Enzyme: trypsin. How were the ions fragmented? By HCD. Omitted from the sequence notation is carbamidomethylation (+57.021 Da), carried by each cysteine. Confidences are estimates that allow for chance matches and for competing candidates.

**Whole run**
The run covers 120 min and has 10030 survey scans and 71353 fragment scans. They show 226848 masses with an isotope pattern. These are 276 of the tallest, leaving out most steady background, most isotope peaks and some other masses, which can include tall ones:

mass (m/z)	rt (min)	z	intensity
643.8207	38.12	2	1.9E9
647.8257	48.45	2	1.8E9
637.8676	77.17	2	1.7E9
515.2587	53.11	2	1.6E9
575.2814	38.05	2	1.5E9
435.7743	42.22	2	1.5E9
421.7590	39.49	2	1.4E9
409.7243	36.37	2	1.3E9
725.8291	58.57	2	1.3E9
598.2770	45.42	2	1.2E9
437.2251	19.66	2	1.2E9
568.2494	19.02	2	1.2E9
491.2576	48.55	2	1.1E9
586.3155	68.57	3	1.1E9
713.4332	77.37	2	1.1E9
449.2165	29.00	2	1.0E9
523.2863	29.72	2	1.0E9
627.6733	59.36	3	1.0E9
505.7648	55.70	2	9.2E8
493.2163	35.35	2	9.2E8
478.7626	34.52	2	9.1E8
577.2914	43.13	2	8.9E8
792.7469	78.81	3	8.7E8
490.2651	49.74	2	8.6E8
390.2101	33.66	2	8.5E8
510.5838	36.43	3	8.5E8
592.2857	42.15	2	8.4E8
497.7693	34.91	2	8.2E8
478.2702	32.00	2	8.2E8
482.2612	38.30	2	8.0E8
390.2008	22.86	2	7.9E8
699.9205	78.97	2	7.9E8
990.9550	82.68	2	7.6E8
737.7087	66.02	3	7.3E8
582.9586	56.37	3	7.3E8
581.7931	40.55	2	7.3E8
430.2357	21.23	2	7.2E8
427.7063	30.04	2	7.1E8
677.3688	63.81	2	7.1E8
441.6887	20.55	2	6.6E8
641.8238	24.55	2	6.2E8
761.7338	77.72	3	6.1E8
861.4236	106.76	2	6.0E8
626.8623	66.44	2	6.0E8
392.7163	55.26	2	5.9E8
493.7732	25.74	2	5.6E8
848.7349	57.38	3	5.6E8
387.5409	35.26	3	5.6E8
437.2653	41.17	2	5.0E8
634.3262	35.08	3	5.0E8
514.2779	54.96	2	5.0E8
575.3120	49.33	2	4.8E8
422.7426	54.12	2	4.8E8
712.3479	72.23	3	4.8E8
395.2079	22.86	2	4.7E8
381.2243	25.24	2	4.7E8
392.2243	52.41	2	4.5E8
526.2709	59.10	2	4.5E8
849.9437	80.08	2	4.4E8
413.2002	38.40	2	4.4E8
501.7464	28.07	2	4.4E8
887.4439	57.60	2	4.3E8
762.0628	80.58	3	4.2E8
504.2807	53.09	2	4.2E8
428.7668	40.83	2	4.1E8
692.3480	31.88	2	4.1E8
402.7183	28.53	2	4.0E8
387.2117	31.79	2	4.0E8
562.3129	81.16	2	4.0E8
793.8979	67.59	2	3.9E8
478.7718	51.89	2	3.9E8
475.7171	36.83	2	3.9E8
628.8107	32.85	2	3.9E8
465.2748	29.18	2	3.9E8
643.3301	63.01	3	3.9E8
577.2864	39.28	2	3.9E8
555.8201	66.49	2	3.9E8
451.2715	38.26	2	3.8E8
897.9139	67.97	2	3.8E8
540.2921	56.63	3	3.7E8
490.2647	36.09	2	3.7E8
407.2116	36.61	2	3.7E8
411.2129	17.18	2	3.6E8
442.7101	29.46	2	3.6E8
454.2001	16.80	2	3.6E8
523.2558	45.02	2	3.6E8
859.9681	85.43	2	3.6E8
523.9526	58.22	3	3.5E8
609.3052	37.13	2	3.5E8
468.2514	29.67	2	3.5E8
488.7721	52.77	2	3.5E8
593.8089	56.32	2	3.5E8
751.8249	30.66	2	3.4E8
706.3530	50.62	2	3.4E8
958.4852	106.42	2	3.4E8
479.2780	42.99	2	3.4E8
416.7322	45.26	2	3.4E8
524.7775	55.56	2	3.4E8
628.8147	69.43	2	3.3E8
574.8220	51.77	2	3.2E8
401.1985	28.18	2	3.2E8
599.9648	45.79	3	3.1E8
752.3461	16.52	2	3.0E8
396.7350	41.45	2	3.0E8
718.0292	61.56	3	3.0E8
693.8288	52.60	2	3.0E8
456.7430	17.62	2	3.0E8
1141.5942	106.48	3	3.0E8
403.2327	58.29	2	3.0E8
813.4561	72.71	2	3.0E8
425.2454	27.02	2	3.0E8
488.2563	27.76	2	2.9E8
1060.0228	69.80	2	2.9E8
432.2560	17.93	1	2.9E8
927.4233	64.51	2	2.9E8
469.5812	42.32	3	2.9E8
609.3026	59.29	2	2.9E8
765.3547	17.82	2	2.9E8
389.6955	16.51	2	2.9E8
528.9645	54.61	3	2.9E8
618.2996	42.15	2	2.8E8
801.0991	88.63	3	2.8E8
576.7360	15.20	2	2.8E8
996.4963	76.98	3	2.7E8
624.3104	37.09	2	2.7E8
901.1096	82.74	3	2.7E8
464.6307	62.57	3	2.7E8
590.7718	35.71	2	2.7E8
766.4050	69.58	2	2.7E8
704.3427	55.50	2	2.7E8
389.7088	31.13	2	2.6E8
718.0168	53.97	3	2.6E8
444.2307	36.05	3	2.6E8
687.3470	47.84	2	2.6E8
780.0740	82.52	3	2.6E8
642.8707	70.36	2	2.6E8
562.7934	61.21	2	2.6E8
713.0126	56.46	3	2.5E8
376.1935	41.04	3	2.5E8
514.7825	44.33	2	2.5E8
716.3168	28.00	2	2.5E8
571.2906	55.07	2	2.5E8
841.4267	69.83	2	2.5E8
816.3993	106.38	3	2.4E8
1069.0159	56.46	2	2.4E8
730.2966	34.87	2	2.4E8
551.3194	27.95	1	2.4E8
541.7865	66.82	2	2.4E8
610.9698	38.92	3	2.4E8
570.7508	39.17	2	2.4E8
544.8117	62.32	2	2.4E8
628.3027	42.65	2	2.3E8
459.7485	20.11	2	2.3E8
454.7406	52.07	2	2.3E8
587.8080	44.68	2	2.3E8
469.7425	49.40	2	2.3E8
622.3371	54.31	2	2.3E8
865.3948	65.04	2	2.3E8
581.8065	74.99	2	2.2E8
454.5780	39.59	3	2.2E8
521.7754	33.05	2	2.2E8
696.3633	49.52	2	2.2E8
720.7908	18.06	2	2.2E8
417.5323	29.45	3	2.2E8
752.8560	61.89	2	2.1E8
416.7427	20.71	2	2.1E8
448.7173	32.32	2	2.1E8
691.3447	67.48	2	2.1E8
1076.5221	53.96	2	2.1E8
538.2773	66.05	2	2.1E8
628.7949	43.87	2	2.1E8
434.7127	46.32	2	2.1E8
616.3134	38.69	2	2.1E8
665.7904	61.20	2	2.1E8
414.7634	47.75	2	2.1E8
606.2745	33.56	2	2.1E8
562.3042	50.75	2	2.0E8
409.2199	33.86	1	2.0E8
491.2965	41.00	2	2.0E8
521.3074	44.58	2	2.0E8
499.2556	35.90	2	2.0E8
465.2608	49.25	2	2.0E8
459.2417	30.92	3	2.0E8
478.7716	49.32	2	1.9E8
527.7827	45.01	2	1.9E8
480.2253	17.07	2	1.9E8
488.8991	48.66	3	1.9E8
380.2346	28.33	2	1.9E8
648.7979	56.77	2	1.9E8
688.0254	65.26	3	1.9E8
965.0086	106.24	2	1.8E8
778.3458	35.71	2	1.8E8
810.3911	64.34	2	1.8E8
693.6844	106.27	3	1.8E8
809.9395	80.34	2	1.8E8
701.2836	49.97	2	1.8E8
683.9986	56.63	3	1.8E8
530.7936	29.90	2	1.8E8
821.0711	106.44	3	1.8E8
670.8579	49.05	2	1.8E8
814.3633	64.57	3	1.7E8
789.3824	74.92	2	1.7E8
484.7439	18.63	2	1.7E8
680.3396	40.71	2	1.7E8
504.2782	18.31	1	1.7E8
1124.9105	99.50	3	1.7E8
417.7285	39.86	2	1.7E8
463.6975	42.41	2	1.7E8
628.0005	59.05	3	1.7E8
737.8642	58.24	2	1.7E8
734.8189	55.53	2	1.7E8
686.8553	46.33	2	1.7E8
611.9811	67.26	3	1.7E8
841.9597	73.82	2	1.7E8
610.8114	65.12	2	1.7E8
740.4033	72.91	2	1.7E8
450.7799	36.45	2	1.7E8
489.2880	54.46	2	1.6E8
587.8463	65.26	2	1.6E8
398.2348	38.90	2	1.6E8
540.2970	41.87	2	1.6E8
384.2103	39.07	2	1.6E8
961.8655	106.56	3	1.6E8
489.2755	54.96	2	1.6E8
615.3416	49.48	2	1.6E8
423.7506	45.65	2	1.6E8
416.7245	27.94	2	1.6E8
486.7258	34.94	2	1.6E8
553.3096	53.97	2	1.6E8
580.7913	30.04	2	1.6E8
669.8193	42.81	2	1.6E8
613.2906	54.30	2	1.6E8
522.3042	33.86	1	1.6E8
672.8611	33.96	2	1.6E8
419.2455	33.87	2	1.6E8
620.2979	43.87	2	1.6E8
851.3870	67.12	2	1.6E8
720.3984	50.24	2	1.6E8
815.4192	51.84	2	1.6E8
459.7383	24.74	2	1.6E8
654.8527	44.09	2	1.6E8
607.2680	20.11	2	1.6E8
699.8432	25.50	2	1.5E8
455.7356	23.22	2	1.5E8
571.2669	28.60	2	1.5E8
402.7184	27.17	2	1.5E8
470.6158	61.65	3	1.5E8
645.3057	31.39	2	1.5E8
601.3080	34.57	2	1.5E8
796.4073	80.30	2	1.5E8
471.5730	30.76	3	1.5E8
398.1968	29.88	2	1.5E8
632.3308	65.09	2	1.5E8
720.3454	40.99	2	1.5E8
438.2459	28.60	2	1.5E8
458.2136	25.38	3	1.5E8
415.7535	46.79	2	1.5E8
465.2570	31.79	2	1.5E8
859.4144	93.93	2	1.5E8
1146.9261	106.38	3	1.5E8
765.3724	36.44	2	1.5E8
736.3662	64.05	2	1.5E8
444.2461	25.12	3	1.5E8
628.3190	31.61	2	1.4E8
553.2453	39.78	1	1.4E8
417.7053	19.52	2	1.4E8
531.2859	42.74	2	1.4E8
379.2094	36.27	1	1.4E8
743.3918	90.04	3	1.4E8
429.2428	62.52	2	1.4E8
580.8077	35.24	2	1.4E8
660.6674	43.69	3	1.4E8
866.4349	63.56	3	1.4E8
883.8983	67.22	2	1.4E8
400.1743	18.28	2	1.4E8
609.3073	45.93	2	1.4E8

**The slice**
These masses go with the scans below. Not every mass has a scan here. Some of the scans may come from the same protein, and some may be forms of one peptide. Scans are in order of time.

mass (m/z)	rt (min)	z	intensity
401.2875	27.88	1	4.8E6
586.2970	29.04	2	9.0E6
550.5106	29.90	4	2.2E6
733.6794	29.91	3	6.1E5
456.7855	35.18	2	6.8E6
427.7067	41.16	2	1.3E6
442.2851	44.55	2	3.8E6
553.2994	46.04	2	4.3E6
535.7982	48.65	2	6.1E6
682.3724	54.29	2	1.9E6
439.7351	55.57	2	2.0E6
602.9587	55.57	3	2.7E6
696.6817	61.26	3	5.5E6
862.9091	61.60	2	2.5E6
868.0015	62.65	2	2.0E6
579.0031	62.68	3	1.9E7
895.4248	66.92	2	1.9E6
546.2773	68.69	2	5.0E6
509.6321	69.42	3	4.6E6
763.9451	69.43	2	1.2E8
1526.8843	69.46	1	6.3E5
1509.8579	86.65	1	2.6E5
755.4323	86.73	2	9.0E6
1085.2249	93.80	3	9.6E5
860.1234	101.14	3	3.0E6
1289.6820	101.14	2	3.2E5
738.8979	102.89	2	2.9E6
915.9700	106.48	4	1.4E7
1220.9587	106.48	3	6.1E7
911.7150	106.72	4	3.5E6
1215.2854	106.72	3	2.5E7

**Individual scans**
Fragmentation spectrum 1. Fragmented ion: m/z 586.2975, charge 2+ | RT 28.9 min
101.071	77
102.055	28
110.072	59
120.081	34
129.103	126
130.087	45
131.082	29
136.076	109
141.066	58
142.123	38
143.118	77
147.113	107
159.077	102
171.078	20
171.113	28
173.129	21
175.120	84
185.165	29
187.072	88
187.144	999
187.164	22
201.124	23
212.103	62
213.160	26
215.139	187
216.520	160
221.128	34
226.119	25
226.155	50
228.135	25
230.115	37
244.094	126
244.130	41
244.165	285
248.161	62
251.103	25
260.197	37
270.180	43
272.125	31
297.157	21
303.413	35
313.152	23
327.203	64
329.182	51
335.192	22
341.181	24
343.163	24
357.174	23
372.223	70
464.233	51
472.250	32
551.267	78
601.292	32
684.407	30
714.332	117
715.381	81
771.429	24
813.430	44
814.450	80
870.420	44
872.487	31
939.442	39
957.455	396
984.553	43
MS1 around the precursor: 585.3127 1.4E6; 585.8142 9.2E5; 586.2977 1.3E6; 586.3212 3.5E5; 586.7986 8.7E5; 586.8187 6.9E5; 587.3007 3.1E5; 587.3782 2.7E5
Assignment: TISGVYSSE[+14.0157]SK
Probability: 0.50
Fragment ions:
147.11: y1
464.23: y4
551.27: y5
714.33: y6
870.42: y8
957.46: y9
215.14: b2
129.10: y1-H2O
130.09: y1-NH3
939.44: y9-H2O
341.18: b4-H2O
187.14: a2
173.13: int. IS-CO
201.12: int. IS
226.12: int. SGV-H2O
244.13: int. SGV
251.10: int. YS
136.08: Imm-Y

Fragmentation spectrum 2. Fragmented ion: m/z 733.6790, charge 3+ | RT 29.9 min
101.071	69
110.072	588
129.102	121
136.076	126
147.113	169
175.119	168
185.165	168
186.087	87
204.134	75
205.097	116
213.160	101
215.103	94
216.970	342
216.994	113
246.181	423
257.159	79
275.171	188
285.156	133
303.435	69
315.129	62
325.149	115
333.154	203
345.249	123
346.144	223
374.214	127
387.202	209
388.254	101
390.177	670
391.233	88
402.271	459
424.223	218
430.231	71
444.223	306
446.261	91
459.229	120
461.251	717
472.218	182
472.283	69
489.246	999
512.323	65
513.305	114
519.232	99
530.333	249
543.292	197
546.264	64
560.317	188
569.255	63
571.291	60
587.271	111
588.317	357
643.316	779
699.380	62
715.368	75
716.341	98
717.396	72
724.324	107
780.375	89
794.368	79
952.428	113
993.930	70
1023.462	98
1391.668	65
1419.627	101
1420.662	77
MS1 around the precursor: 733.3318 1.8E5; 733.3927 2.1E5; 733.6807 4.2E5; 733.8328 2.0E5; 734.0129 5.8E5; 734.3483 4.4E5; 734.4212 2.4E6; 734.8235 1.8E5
Assignment: LVNNDDRDSYNLHPGDAQR
Probability: 0.90
Fragment ions:
175.12: y1
374.21: y3
489.25: y4
546.26: y5
643.32: y6
780.38: y7
993.93: y17++
213.16: b2
472.22: y4-NH3
424.22: b4-NH3
185.17: a2
315.13: int. DAQ
101.07: Imm-Q
110.07: Imm-H
136.08: Imm-Y

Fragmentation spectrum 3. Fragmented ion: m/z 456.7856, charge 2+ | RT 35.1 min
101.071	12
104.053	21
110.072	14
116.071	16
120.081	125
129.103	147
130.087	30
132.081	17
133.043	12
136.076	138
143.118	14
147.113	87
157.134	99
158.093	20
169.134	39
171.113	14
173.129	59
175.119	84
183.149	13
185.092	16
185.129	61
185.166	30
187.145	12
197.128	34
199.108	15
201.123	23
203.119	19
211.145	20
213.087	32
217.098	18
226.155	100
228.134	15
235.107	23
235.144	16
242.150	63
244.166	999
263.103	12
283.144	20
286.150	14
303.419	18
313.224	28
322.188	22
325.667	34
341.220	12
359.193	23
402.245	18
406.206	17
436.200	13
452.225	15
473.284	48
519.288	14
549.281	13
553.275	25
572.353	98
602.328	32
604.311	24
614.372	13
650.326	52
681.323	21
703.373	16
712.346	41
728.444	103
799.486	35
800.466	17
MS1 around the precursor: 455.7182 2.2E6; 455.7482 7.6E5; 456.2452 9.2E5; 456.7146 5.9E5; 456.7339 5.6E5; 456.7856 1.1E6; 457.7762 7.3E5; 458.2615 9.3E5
Assignment: LAGVVAVQR
Probability: 0.50
Runners-up: IAGVVAVQR 0.50
Fragment ions (best match):
175.12: y1
402.25: y3
473.28: y4
572.35: y5
728.44: y7
799.49: y8
185.13: b2
242.15: b3
341.22: b4
158.09: y1-NH3
286.15: y2-NH3
157.13: a2
313.22: a4
228.13: int. AGV
101.07: Imm-Q

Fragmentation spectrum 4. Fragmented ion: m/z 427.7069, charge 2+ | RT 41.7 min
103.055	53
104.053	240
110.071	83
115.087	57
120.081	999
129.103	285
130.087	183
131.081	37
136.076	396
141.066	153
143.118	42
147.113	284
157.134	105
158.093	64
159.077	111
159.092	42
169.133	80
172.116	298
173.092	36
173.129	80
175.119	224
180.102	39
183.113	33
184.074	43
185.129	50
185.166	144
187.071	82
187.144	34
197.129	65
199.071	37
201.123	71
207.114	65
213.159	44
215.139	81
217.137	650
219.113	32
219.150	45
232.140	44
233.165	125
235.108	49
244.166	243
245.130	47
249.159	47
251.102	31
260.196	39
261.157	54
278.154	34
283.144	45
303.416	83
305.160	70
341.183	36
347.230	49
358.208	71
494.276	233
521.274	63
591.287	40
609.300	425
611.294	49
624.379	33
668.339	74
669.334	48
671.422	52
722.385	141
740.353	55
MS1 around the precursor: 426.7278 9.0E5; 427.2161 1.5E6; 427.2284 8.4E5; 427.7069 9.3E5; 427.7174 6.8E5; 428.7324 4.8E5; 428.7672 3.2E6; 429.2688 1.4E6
Assignment: ADFYNPK
Probability: 0.98
Fragment ions:
147.11: y1
244.17: y2
358.21: y3
521.27: y4
668.34: y5
187.07: b2
129.10: y1-H2O
130.09: y1-NH3
341.18: y3-NH3
159.08: a2
120.08: Imm-F
136.08: Imm-Y

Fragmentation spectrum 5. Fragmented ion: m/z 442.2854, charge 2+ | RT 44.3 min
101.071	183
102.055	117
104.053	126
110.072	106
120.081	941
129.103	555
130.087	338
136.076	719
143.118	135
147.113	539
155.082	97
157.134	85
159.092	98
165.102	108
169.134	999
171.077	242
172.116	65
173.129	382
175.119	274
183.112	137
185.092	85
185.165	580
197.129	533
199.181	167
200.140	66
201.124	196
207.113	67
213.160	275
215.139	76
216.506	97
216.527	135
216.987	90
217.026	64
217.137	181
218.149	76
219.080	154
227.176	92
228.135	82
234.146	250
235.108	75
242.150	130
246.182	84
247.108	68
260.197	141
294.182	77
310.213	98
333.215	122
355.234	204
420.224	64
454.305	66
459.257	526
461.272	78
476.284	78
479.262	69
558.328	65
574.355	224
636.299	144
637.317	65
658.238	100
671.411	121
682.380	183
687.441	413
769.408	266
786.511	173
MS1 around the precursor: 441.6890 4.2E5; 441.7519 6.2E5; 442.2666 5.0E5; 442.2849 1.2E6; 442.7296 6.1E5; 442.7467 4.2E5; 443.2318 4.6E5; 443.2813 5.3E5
Assignment: PVILQVSK
Probability: 0.99
Fragment ions:
147.11: y1
234.15: y2
333.22: y3
461.27: y4
574.36: y5
687.44: y6
786.51: y7
197.13: b2
310.21: b3
129.10: y1-H2O
130.09: y1-NH3
169.13: a2
355.23: int. ILQ
454.31: int. VILQ
101.07: Imm-Q

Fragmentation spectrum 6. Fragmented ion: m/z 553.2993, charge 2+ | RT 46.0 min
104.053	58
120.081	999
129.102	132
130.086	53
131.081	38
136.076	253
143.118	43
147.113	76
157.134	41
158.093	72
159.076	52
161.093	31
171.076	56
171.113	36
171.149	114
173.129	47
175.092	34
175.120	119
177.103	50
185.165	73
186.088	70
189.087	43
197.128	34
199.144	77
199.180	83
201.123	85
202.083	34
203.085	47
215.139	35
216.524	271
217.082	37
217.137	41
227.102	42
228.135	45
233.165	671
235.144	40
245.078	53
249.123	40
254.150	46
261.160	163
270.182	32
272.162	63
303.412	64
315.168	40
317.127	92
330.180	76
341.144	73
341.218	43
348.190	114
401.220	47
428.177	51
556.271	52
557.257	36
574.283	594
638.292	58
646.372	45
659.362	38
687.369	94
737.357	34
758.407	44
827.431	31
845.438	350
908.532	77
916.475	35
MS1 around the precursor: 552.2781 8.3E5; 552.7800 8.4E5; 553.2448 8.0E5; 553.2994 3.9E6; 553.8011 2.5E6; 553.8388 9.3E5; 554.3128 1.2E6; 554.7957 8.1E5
Assignment: FLSALPENSK
Probability: 0.99
Fragment ions:
147.11: y1
574.28: y5
687.37: y6
845.44: y8
261.16: b2
348.19: b3
758.41: b7
129.10: y1-H2O
130.09: y1-NH3
556.27: y5-H2O
557.26: y5-NH3
827.43: y8-H2O
330.18: b3-H2O
401.22: b4-H2O
233.17: a2
131.08: int. SA-CO
159.08: int. SA
173.13: int. LS-CO
201.12: int. LS
202.08: int. NS
227.10: int. PE
254.15: int. LSA-H2O
272.16: int. LSA
341.14: int. PEN
428.18: int. PENS
120.08: Imm-F

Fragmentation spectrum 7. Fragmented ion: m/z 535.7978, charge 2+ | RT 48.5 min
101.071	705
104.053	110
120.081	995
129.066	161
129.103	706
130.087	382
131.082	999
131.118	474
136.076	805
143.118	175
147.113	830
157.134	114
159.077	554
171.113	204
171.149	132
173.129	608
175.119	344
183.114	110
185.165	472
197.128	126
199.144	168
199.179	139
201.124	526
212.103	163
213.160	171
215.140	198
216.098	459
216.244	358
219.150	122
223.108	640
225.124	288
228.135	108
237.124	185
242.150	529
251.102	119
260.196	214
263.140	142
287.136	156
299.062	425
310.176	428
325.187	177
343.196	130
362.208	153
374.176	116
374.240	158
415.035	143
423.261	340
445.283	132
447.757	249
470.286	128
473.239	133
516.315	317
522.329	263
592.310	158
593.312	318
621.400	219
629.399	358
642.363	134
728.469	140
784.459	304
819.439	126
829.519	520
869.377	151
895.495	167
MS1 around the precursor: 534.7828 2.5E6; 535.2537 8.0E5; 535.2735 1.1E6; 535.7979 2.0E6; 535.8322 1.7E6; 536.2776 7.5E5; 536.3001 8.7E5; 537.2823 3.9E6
Assignment: SAQYVVLYK
Probability: 0.99
Fragment ions:
147.11: y1
310.18: y2
423.26: y3
522.33: y4
621.40: y5
784.46: y6
159.08: b2
287.14: b3
129.10: y1-H2O
130.09: y1-NH3
895.50: y7-NH3
131.08: a2
362.21: int. YVV
101.07: Imm-Q
136.08: Imm-Y

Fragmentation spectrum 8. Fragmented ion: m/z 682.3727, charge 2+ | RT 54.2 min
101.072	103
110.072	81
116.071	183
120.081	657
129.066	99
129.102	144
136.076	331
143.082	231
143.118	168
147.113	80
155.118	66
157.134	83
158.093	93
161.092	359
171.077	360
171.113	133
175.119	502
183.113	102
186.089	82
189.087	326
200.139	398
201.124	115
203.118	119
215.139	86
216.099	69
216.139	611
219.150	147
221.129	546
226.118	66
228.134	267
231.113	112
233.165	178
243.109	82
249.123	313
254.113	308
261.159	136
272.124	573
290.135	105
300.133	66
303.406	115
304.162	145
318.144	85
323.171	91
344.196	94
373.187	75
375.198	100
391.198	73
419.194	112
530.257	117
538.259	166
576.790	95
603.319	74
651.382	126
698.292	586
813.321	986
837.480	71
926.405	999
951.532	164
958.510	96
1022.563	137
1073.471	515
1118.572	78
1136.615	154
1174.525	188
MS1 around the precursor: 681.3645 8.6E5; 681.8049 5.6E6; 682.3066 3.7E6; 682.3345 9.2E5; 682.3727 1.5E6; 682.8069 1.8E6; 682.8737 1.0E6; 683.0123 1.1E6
Assignment: NLNANSVIYVTR
Probability: 0.85
Fragment ions:
175.12: y1
651.38: y5
837.48: y7
951.53: y8
1022.56: y9
1136.62: y10
228.13: b2
158.09: y1-NH3
200.14: a2
136.08: Imm-Y

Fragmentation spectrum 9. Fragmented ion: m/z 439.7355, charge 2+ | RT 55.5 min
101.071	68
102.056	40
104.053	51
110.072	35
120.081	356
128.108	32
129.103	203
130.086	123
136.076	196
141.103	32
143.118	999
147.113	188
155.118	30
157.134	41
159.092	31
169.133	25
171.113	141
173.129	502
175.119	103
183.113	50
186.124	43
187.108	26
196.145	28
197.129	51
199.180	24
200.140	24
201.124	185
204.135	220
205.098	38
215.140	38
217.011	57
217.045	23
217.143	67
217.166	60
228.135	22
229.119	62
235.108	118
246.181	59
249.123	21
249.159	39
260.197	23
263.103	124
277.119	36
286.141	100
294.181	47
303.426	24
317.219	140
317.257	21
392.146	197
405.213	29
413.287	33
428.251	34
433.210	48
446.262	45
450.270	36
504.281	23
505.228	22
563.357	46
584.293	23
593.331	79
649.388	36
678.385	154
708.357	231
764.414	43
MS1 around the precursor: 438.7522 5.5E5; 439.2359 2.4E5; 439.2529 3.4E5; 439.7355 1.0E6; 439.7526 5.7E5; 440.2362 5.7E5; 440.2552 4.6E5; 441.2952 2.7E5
Assignment: GIDFELGK
Probability: 0.99
Fragment ions:
147.11: y1
204.14: y2
317.22: y3
446.26: y4
593.33: y5
708.36: y6
171.11: b2
286.14: b3
433.21: b4
129.10: y1-H2O
130.09: y1-NH3
186.12: y2-H2O
187.11: y2-NH3
428.25: y4-H2O
143.12: a2
405.21: a4
201.12: int. ID-CO
229.12: int. ID
235.11: int. DF-CO
249.12: int. FE-CO
263.10: int. DF
277.12: int. FE
392.15: int. DFE
505.23: int. IDFE
102.06: Imm-E
120.08: Imm-F

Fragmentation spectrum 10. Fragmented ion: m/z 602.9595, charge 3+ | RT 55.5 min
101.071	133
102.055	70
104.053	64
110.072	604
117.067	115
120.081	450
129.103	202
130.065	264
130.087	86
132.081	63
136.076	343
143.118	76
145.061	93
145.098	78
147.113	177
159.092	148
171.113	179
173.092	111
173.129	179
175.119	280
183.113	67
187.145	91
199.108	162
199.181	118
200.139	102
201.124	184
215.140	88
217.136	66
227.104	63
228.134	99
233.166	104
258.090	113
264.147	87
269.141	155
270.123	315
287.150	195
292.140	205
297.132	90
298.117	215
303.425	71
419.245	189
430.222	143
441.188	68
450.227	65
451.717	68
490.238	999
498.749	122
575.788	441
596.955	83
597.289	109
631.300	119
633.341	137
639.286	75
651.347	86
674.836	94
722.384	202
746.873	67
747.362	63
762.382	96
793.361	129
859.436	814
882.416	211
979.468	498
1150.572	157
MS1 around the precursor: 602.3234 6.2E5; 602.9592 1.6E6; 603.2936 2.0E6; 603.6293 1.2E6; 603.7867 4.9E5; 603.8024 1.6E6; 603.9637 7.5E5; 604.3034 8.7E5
Assignment: QWGSPTPGHPEVDIMR
Probability: 0.99
Fragment ions:
175.12: y1
419.25: y3
633.34: y5
762.38: y6
859.44: y7
430.22: y7++
498.75: y8++
1150.57: y10
575.79: y10++
674.84: y12++
746.87: y14++
979.47: y8-NH3
490.24: y8-NH3++
297.13: b2-H2O
298.12: b2-NH3
441.19: b4-H2O
639.29: b6-H2O
793.36: b8-H2O
101.07: a1
287.15: a2
596.96: precursor-H2O+++
597.29: precursor-NH3+++
117.07: int. GS-CO
145.06: int. GS
171.11: int. PT-CO
199.11: int. PT
227.10: int. PE
292.14: int. PGH
102.06: Imm-E
104.05: Imm-M
110.07: Imm-H
159.09: Imm-W

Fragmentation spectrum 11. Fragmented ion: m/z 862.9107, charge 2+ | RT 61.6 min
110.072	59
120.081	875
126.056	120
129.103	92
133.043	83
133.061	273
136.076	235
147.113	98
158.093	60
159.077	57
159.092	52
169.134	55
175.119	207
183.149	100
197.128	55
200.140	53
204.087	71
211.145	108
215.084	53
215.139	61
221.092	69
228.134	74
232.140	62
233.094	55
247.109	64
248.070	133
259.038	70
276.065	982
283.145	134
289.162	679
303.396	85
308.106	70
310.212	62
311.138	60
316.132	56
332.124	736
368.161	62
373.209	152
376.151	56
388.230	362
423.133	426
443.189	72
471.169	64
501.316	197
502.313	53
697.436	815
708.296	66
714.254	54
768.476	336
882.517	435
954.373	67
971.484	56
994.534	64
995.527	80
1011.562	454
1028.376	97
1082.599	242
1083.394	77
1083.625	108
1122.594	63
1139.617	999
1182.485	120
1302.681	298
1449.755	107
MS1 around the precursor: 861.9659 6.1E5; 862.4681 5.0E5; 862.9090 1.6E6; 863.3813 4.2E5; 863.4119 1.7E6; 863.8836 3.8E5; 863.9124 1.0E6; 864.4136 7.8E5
Assignment: DCFYGAENAPVIVGGR
Probability: 0.99
Fragment ions:
175.12: y1
232.14: y2
289.16: y3
388.23: y4
501.32: y5
697.44: y7
768.48: y8
882.52: y9
1011.56: y10
1082.60: y11
1139.62: y12
1302.68: y13
1449.76: y14
276.07: b2
423.13: b3
714.25: b6
1028.38: b9
158.09: y1-NH3
994.53: y10-NH3
1122.59: y12-NH3
248.07: a2
169.13: int. PV-CO
197.13: int. PV
221.09: int. YG
283.15: int. FY-CO
308.11: int. CF
310.21: int. PVI
311.14: int. FY
368.16: int. FYG
471.17: int. CFY
120.08: Imm-F
133.04: Imm-C(cam)
136.08: Imm-Y

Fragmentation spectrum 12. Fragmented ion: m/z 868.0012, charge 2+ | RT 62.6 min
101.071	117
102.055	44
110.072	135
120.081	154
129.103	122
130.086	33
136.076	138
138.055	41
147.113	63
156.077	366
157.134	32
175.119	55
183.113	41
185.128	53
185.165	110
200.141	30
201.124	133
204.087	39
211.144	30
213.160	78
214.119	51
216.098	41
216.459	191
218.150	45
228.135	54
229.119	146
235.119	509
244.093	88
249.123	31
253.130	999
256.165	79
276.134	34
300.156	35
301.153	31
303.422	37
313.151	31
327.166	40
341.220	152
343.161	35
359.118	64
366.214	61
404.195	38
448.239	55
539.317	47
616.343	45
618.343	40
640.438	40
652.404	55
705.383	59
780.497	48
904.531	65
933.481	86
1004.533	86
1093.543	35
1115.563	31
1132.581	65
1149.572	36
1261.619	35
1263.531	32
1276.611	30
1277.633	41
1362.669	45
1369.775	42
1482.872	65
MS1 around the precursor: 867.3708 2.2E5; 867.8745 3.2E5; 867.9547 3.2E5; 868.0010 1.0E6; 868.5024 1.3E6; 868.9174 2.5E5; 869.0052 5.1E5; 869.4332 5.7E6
Assignment: IVQFQSKPNTILLPH
Probability: 0.99
Fragment ions:
156.08: y1
253.13: y2
366.21: y3
904.53: y8
213.16: b2
341.22: b3
616.34: b5
1369.78: b12
1482.87: b13
235.12: y2-H2O
185.17: a2
313.15: int. PNT
404.20: int. QFQ
539.32: int. PNTIL
652.40: int. PNTILL
101.07: Imm-Q
110.07: Imm-H
120.08: Imm-F

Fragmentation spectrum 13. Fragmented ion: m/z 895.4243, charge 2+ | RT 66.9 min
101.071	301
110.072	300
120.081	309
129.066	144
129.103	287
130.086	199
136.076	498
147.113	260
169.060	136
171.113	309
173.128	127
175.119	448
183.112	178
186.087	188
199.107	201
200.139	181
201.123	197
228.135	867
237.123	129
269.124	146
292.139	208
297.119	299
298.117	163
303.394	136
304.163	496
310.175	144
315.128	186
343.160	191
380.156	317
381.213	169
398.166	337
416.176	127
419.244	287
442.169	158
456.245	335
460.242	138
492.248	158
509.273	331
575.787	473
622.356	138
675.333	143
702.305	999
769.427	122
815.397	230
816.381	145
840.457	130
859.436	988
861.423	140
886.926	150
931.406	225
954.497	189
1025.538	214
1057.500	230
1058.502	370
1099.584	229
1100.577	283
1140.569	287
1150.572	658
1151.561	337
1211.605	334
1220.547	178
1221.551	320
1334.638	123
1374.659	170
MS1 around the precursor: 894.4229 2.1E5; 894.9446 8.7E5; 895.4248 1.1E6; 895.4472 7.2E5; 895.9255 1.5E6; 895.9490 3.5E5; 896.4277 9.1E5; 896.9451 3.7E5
Against scan 10, this peptide measures about 17.02 Da lighter. Recurring here: that scan's y1, y3, y7, y10 and y10++.
Assignment: [-17.0265]-QWGSPTPGHPEVDIMR
Probability: 0.90
Fragment ions:
175.12: y1
419.24: y3
859.44: y7
1150.57: y10
575.79: y10++
298.12: b2
442.17: b4
931.41: b9
292.14: int. PGH
343.16: int. GSPT
101.07: Imm-Q
110.07: Imm-H

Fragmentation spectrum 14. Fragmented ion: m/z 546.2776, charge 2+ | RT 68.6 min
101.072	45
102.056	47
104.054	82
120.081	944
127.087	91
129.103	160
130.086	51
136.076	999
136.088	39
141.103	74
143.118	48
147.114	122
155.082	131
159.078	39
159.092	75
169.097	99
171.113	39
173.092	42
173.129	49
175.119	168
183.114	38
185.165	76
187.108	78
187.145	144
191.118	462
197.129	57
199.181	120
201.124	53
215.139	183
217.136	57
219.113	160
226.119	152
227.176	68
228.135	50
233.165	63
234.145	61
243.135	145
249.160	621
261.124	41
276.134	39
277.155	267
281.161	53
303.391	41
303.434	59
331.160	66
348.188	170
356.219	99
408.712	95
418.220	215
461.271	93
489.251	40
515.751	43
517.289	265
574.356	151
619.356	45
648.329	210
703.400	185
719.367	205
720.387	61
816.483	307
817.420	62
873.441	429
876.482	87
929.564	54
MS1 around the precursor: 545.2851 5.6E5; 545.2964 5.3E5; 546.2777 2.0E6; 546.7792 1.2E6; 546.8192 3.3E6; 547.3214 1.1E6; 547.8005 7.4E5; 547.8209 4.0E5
Assignment: AFGPAMVGWR
Probability: 0.99
Fragment ions:
175.12: y1
418.22: y3
517.29: y4
648.33: y5
719.37: y6
408.71: y7++
873.44: y8
219.11: b2
276.13: b3
191.12: a2
226.12: int. GPA
104.05: Imm-M
120.08: Imm-F
159.09: Imm-W

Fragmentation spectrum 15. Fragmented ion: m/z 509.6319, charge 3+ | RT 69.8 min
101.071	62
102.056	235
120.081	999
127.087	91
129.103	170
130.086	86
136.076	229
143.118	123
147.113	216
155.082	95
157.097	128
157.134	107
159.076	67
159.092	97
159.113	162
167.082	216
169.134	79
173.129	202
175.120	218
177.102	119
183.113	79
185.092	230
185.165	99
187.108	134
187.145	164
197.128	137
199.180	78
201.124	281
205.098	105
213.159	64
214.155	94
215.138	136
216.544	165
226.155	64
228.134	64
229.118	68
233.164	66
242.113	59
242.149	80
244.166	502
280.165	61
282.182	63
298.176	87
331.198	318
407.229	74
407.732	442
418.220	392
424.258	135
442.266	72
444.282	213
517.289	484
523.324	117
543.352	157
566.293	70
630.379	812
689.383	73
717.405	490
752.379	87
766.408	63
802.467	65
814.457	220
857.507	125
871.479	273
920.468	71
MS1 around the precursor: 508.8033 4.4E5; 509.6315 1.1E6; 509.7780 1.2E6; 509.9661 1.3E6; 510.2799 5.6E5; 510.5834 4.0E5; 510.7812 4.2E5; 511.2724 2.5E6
Assignment: QIVTVEGGLSVISPK
Probability: 0.99
Fragment ions:
147.11: y1
244.17: y2
331.20: y3
444.28: y4
543.35: y5
630.38: y6
857.51: y9
242.15: b2
442.27: b4
129.10: y1-H2O
130.09: y1-NH3
226.16: y2-H2O
157.10: y3-H2O++
424.26: b4-H2O
523.32: b5-H2O
766.41: b8-H2O
101.07: a1
214.16: a2
228.13: int. GGL
280.17: int. ISP-H2O
298.18: int. ISP
102.06: Imm-E

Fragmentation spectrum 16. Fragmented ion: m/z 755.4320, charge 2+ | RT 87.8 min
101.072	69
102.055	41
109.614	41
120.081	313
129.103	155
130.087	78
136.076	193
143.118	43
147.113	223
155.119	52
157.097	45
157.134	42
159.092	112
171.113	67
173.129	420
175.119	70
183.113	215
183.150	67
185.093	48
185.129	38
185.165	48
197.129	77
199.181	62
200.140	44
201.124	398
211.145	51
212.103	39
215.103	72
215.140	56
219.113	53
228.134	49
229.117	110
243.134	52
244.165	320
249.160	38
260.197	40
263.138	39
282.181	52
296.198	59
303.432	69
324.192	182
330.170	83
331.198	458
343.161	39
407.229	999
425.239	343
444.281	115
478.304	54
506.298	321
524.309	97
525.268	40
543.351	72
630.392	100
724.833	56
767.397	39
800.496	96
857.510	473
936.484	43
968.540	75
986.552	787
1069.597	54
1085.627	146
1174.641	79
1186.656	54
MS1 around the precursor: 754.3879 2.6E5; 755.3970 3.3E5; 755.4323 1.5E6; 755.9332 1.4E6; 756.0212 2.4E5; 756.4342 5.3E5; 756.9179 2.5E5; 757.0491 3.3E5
Relative to scan 15, the neutral mass is about 17.02 Da lighter. The peaks in common include that scan's y1, y2, y3, y4, y5 and y9. Moved by the same mass: that scan's b4 to 425.24.
Assignment: [-17.0265]-QIVTVEGGLSVISPK
Probability: 0.99
Fragment ions:
147.11: y1
244.17: y2
331.20: y3
444.28: y4
543.35: y5
800.50: y8
857.51: y9
986.55: y10
1085.63: y11
324.19: b3
425.24: b4
524.31: b5
767.40: b8
129.10: y1-H2O
130.09: y1-NH3
968.54: y10-H2O
407.23: b4-H2O
506.30: b5-H2O
197.13: a2
296.20: a3
143.12: int. GL-CO
157.10: int. SP-CO
171.11: int. GL
173.13: int. VT-CO
183.11: int. VT-H2O
185.09: int. SP
201.12: int. VT
228.13: int. GGL
229.12: int. VE
343.16: int. VEGG
101.07: Imm-Q
102.06: Imm-E

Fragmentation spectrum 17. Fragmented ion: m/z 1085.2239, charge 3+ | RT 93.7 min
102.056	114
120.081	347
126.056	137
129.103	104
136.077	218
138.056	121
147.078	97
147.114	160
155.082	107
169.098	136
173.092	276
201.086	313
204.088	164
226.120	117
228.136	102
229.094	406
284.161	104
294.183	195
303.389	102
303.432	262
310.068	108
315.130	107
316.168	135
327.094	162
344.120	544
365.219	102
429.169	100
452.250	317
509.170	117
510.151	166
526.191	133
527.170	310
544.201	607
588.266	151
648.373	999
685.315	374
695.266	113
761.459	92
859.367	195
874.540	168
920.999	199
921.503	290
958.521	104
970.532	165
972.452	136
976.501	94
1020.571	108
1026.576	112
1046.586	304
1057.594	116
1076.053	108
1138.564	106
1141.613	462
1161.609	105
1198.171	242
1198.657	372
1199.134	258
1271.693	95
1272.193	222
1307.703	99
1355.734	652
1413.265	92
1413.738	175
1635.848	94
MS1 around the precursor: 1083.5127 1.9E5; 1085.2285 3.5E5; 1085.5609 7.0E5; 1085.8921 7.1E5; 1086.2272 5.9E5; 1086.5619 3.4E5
Assignment: AENNDPAFINEVVRPINAQDGDLLPVSAFK
Probability: 0.99
Fragment ions:
147.11: y1
294.18: y2
365.22: y3
452.25: y4
648.37: y6
761.46: y7
874.54: y8
1046.59: y10
1161.61: y11
921.00: y17++
970.53: y18++
1141.61: y21++
1198.17: y22++
1271.69: y23++
1355.73: y25++
1413.27: y26++
201.09: b2
315.13: b3
429.17: b4
544.20: b5
859.37: b8
972.45: b9
129.10: y1-H2O
526.19: b5-H2O
527.17: b5-NH3
695.27: b7-NH3
173.09: a2
169.10: int. PA
228.14: int. IN
229.09: int. NN
284.16: int. PVS
316.17: int. PAF
344.12: int. NND
102.06: Imm-E
120.08: Imm-F
921.50: y17++ iso1
1272.19: y23++ iso1

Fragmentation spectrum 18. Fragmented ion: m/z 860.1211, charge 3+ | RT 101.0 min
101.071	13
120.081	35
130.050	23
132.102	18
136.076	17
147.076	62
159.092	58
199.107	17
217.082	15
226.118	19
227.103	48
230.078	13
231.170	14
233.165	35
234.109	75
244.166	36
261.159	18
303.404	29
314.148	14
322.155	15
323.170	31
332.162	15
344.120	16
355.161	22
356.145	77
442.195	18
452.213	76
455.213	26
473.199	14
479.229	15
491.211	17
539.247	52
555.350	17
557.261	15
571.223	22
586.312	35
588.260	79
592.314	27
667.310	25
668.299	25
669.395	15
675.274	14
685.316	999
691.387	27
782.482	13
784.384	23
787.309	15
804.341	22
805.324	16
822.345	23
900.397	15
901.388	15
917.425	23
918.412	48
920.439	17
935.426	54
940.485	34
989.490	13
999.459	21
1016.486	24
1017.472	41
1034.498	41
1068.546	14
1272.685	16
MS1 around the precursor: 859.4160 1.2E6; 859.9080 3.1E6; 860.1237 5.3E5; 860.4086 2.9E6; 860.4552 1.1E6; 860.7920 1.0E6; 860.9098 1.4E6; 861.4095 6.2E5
Assignment: TNDRPSIGNLAGANSLLNALPEEVI
Probability: 0.85
Fragment ions:
132.10: y1
231.17: y2
586.31: y5
784.38: b7
1068.55: b10
940.49: b19++

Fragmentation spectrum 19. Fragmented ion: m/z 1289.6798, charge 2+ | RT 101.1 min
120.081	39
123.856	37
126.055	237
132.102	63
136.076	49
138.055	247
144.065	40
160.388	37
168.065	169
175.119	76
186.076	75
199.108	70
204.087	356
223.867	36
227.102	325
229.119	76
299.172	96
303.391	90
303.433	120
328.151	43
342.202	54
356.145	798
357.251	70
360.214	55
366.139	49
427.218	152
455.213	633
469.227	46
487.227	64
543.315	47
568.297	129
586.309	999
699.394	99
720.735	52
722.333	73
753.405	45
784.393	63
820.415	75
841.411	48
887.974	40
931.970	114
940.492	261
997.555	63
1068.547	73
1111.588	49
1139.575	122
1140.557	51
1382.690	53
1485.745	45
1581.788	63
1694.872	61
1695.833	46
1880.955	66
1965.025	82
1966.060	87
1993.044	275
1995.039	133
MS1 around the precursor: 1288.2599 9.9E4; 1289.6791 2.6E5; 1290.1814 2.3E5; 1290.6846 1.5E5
The same neutral mass as scan 18, in a different charge state and at about the same time. The peaks in common include that scan's b7, b10, b19++, y1 and y5.
Assignment: TNDRPSIGNLAGANSLLNALPEEVI
Probability: 0.99
Fragment ions:
132.10: y1
360.21: y3
586.31: y5
699.39: y6
997.56: y9
1995.04: y20
487.23: b4
784.39: b7
841.41: b8
1068.55: b10
1139.58: b11
1581.79: b16
1694.87: b17
940.49: b19++
1993.04: b20
342.20: y3-H2O
568.30: y5-H2O
931.97: b19-NH3++
1111.59: a11
299.17: int. NLA
356.15: int. PEE
455.21: int. PEEV
469.23: int. LPEE

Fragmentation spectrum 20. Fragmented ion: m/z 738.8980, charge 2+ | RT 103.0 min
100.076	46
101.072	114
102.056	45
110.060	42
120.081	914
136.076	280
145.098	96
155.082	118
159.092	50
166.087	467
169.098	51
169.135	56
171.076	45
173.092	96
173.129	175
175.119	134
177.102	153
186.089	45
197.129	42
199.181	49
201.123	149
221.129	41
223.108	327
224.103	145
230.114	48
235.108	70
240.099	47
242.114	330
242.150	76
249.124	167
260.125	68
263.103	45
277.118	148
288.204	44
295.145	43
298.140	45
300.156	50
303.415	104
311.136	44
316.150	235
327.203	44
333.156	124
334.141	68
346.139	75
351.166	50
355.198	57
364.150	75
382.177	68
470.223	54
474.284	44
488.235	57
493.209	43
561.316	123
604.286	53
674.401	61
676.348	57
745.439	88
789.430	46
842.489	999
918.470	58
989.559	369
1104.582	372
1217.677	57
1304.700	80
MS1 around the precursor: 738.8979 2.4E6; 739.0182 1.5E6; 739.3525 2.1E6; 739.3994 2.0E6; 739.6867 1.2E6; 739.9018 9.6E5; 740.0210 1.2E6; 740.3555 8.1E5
Assignment: ATSLDFPALSWLR
Probability: 0.99
Fragment ions:
175.12: y1
288.20: y2
474.28: y3
561.32: y4
674.40: y5
745.44: y6
842.49: y7
989.56: y8
1104.58: y9
1217.68: y10
1304.70: y11
173.09: b2
260.13: b3
488.24: b5
155.08: b2-H2O
242.11: b3-H2O
355.20: b4-H2O
470.22: b5-H2O
145.10: a2
169.10: int. PA
173.13: int. SL-CO
201.12: int. SL
235.11: int. DF-CO
263.10: int. DF
298.14: int. SLD-H2O
316.15: int. SLD
120.08: Imm-F
159.09: Imm-W

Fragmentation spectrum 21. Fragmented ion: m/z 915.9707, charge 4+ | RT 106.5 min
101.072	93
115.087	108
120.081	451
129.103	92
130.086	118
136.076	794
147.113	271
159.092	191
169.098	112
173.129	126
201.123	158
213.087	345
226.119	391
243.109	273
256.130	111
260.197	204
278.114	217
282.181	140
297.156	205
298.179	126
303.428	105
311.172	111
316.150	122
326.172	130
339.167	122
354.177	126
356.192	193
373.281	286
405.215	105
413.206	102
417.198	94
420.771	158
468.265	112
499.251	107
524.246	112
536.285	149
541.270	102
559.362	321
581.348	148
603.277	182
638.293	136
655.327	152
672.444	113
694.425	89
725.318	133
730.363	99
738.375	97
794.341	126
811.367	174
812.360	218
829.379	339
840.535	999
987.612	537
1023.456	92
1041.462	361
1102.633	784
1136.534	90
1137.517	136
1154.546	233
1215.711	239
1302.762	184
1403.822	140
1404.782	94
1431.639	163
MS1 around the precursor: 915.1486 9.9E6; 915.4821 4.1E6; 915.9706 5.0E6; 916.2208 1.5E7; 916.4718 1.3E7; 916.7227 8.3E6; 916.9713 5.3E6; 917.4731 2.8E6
Assignment: QNIGQNSSPDIYNPQAGSITTATSLDFPALWLLK
Probability: 0.99
Fragment ions:
147.11: y1
260.20: y2
373.28: y3
559.36: y4
672.44: y5
840.54: y7
420.77: y7++
987.61: y8
1102.63: y9
1215.71: y10
1302.76: y11
243.11: b2
356.19: b3
541.27: b5
829.38: b8
1041.46: b10
1154.55: b11
1431.64: b13
129.10: y1-H2O
130.09: y1-NH3
339.17: b3-NH3
524.25: b5-NH3
638.29: b6-NH3
725.32: b7-NH3
811.37: b8-H2O
812.36: b8-NH3
1023.46: b10-H2O
1136.53: b11-H2O
1137.52: b11-NH3
101.07: a1
169.10: int. PA
173.13: int. SI-CO
201.12: int. SI
213.09: int. PD
226.12: int. PQ
278.11: int. YN
282.18: int. PAL
297.16: int. PQA
316.15: int. SLD
326.17: int. PDI
354.18: int. PQAG
413.21: int. SPDI
417.20: int. TSLD
468.27: int. PALW
581.35: int. PALWL
603.28: int. PDIYN
694.43: int. PALWLL
120.08: Imm-F
136.08: Imm-Y
159.09: Imm-W

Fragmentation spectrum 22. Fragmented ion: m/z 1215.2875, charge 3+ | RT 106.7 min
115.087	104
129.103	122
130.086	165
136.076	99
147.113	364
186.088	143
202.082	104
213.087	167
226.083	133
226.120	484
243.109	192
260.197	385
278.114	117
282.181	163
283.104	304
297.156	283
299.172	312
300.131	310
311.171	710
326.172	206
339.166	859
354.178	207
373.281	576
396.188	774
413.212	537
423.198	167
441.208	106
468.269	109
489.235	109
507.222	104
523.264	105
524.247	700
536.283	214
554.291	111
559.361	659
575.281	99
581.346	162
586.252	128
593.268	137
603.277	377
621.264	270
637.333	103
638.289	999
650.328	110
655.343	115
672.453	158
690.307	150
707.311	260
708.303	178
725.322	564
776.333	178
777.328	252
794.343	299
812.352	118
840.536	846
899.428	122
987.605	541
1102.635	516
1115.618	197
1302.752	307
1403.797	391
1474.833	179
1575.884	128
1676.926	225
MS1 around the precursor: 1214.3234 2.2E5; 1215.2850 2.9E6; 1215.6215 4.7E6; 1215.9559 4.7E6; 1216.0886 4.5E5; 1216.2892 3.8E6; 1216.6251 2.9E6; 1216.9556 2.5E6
Against scan 21, the neutral mass is about 17.01 Da lighter. The peaks in common include scan 21's y1, y2, y3, y4, y7, y8, y9 and y11. Shifted by that mass: scan 21's b5 to 524.25, b8 to 812.35.
Assignment: [-17.0265]-QNIGQNSSPDIYNPQAGSITTATSLDFPALWLLK
Probability: 0.99
Fragment ions:
147.11: y1
260.20: y2
373.28: y3
559.36: y4
840.54: y7
987.61: y8
1102.64: y9
1302.75: y11
1403.80: y12
1474.83: y13
1575.88: y14
1676.93: y15
1115.62: y21++
226.08: b2
339.17: b3
396.19: b4
524.25: b5
638.29: b6
725.32: b7
812.35: b8
129.10: y1-H2O
130.09: y1-NH3
507.22: b5-NH3
621.26: b6-NH3
707.31: b7-H2O
708.30: b7-NH3
794.34: b8-H2O
311.17: a3
186.09: int. GQ
202.08: int. NS
213.09: int. PD
226.12: int. PQ
243.11: int. QN
278.11: int. YN
282.18: int. PAL
297.16: int. PQA
299.17: int. IGQ
300.13: int. GQN
326.17: int. PDI
354.18: int. PQAG
413.21: int. NIGQ
441.21: int. PQAGS
489.24: int. PDIY
554.29: int. PQAGSI
581.35: int. PALWL
603.28: int. PDIYN
136.08: Imm-Y

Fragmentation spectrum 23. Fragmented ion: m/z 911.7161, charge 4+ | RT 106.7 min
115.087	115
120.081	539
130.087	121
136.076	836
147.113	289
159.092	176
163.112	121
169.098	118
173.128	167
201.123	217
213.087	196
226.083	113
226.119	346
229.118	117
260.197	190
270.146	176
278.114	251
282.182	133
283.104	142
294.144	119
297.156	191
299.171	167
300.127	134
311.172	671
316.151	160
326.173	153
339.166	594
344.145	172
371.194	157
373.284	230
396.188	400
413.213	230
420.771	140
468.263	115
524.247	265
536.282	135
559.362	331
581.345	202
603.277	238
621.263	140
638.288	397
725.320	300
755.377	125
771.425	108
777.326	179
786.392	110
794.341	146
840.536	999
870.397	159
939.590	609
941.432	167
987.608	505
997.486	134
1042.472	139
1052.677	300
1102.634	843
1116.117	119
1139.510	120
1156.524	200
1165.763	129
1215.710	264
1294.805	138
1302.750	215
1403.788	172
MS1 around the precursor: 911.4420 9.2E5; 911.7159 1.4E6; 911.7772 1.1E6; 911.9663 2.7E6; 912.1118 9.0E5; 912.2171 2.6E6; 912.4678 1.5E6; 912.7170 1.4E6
Same neutral mass as scan 22, at another charge and at about the same time. The peaks in common include that scan's y2, y3, y4, y7, y8, y9, y11 and y12.
Assignment: [-17.0265]-QNIGQNSSPDIYNPQAGSITTATSLDFPALWLLK
Probability: 0.90
Fragment ions:
147.11: y1
260.20: y2
373.28: y3
559.36: y4
840.54: y7
420.77: y7++
987.61: y8
1102.63: y9
1215.71: y10
1302.75: y11
1403.79: y12
226.08: b2
339.17: b3
396.19: b4
524.25: b5
638.29: b6
725.32: b7
130.09: y1-NH3
621.26: b6-NH3
794.34: b8-H2O
311.17: a3
169.10: int. PA
173.13: int. SI-CO
201.12: int. SI
213.09: int. PD
226.12: int. PQ
229.12: int. DI
278.11: int. YN
282.18: int. PAL
297.16: int. PQA
299.17: int. IGQ
316.15: int. SLD
326.17: int. PDI
413.21: int. NIGQ
468.26: int. PALW
581.35: int. PALWL
603.28: int. PDIYN
120.08: Imm-F
136.08: Imm-Y
159.09: Imm-W

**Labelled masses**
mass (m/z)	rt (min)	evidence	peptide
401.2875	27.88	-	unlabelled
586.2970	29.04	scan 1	TISGVYSSE[+14.0157]SK (uncertain)
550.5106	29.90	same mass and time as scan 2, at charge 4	LVNNDDRDSYNLHPGDAQR
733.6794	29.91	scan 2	LVNNDDRDSYNLHPGDAQR
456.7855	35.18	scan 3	LAGVVAVQR (I or L uncertain)
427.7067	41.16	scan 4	ADFYNPK
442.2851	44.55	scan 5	PVILQVSK
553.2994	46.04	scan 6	FLSALPENSK
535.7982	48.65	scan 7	SAQYVVLYK
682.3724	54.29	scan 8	NLNANSVIYVTR
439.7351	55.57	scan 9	GIDFELGK
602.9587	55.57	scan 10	QWGSPTPGHPEVDIMR
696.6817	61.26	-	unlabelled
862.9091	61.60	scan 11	DCFYGAENAPVIVGGR
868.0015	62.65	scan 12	IVQFQSKPNTILLPH
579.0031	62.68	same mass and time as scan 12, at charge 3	IVQFQSKPNTILLPH
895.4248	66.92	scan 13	[-17.0265]-QWGSPTPGHPEVDIMR
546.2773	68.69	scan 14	AFGPAMVGWR
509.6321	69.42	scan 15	QIVTVEGGLSVISPK
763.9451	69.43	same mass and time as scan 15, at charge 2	QIVTVEGGLSVISPK
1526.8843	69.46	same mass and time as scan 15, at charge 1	QIVTVEGGLSVISPK
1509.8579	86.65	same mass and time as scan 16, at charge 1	[-17.0265]-QIVTVEGGLSVISPK
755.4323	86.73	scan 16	[-17.0265]-QIVTVEGGLSVISPK
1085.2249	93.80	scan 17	AENNDPAFINEVVRPINAQDGDLLPVSAFK
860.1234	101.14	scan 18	TNDRPSIGNLAGANSLLNALPEEVI
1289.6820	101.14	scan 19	TNDRPSIGNLAGANSLLNALPEEVI
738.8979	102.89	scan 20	ATSLDFPALSWLR
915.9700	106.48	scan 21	QNIGQNSSPDIYNPQAGSITTATSLDFPALWLLK
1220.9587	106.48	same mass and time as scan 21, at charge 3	QNIGQNSSPDIYNPQAGSITTATSLDFPALWLLK
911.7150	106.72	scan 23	[-17.0265]-QNIGQNSSPDIYNPQAGSITTATSLDFPALWLLK
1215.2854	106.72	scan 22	[-17.0265]-QNIGQNSSPDIYNPQAGSITTATSLDFPALWLLK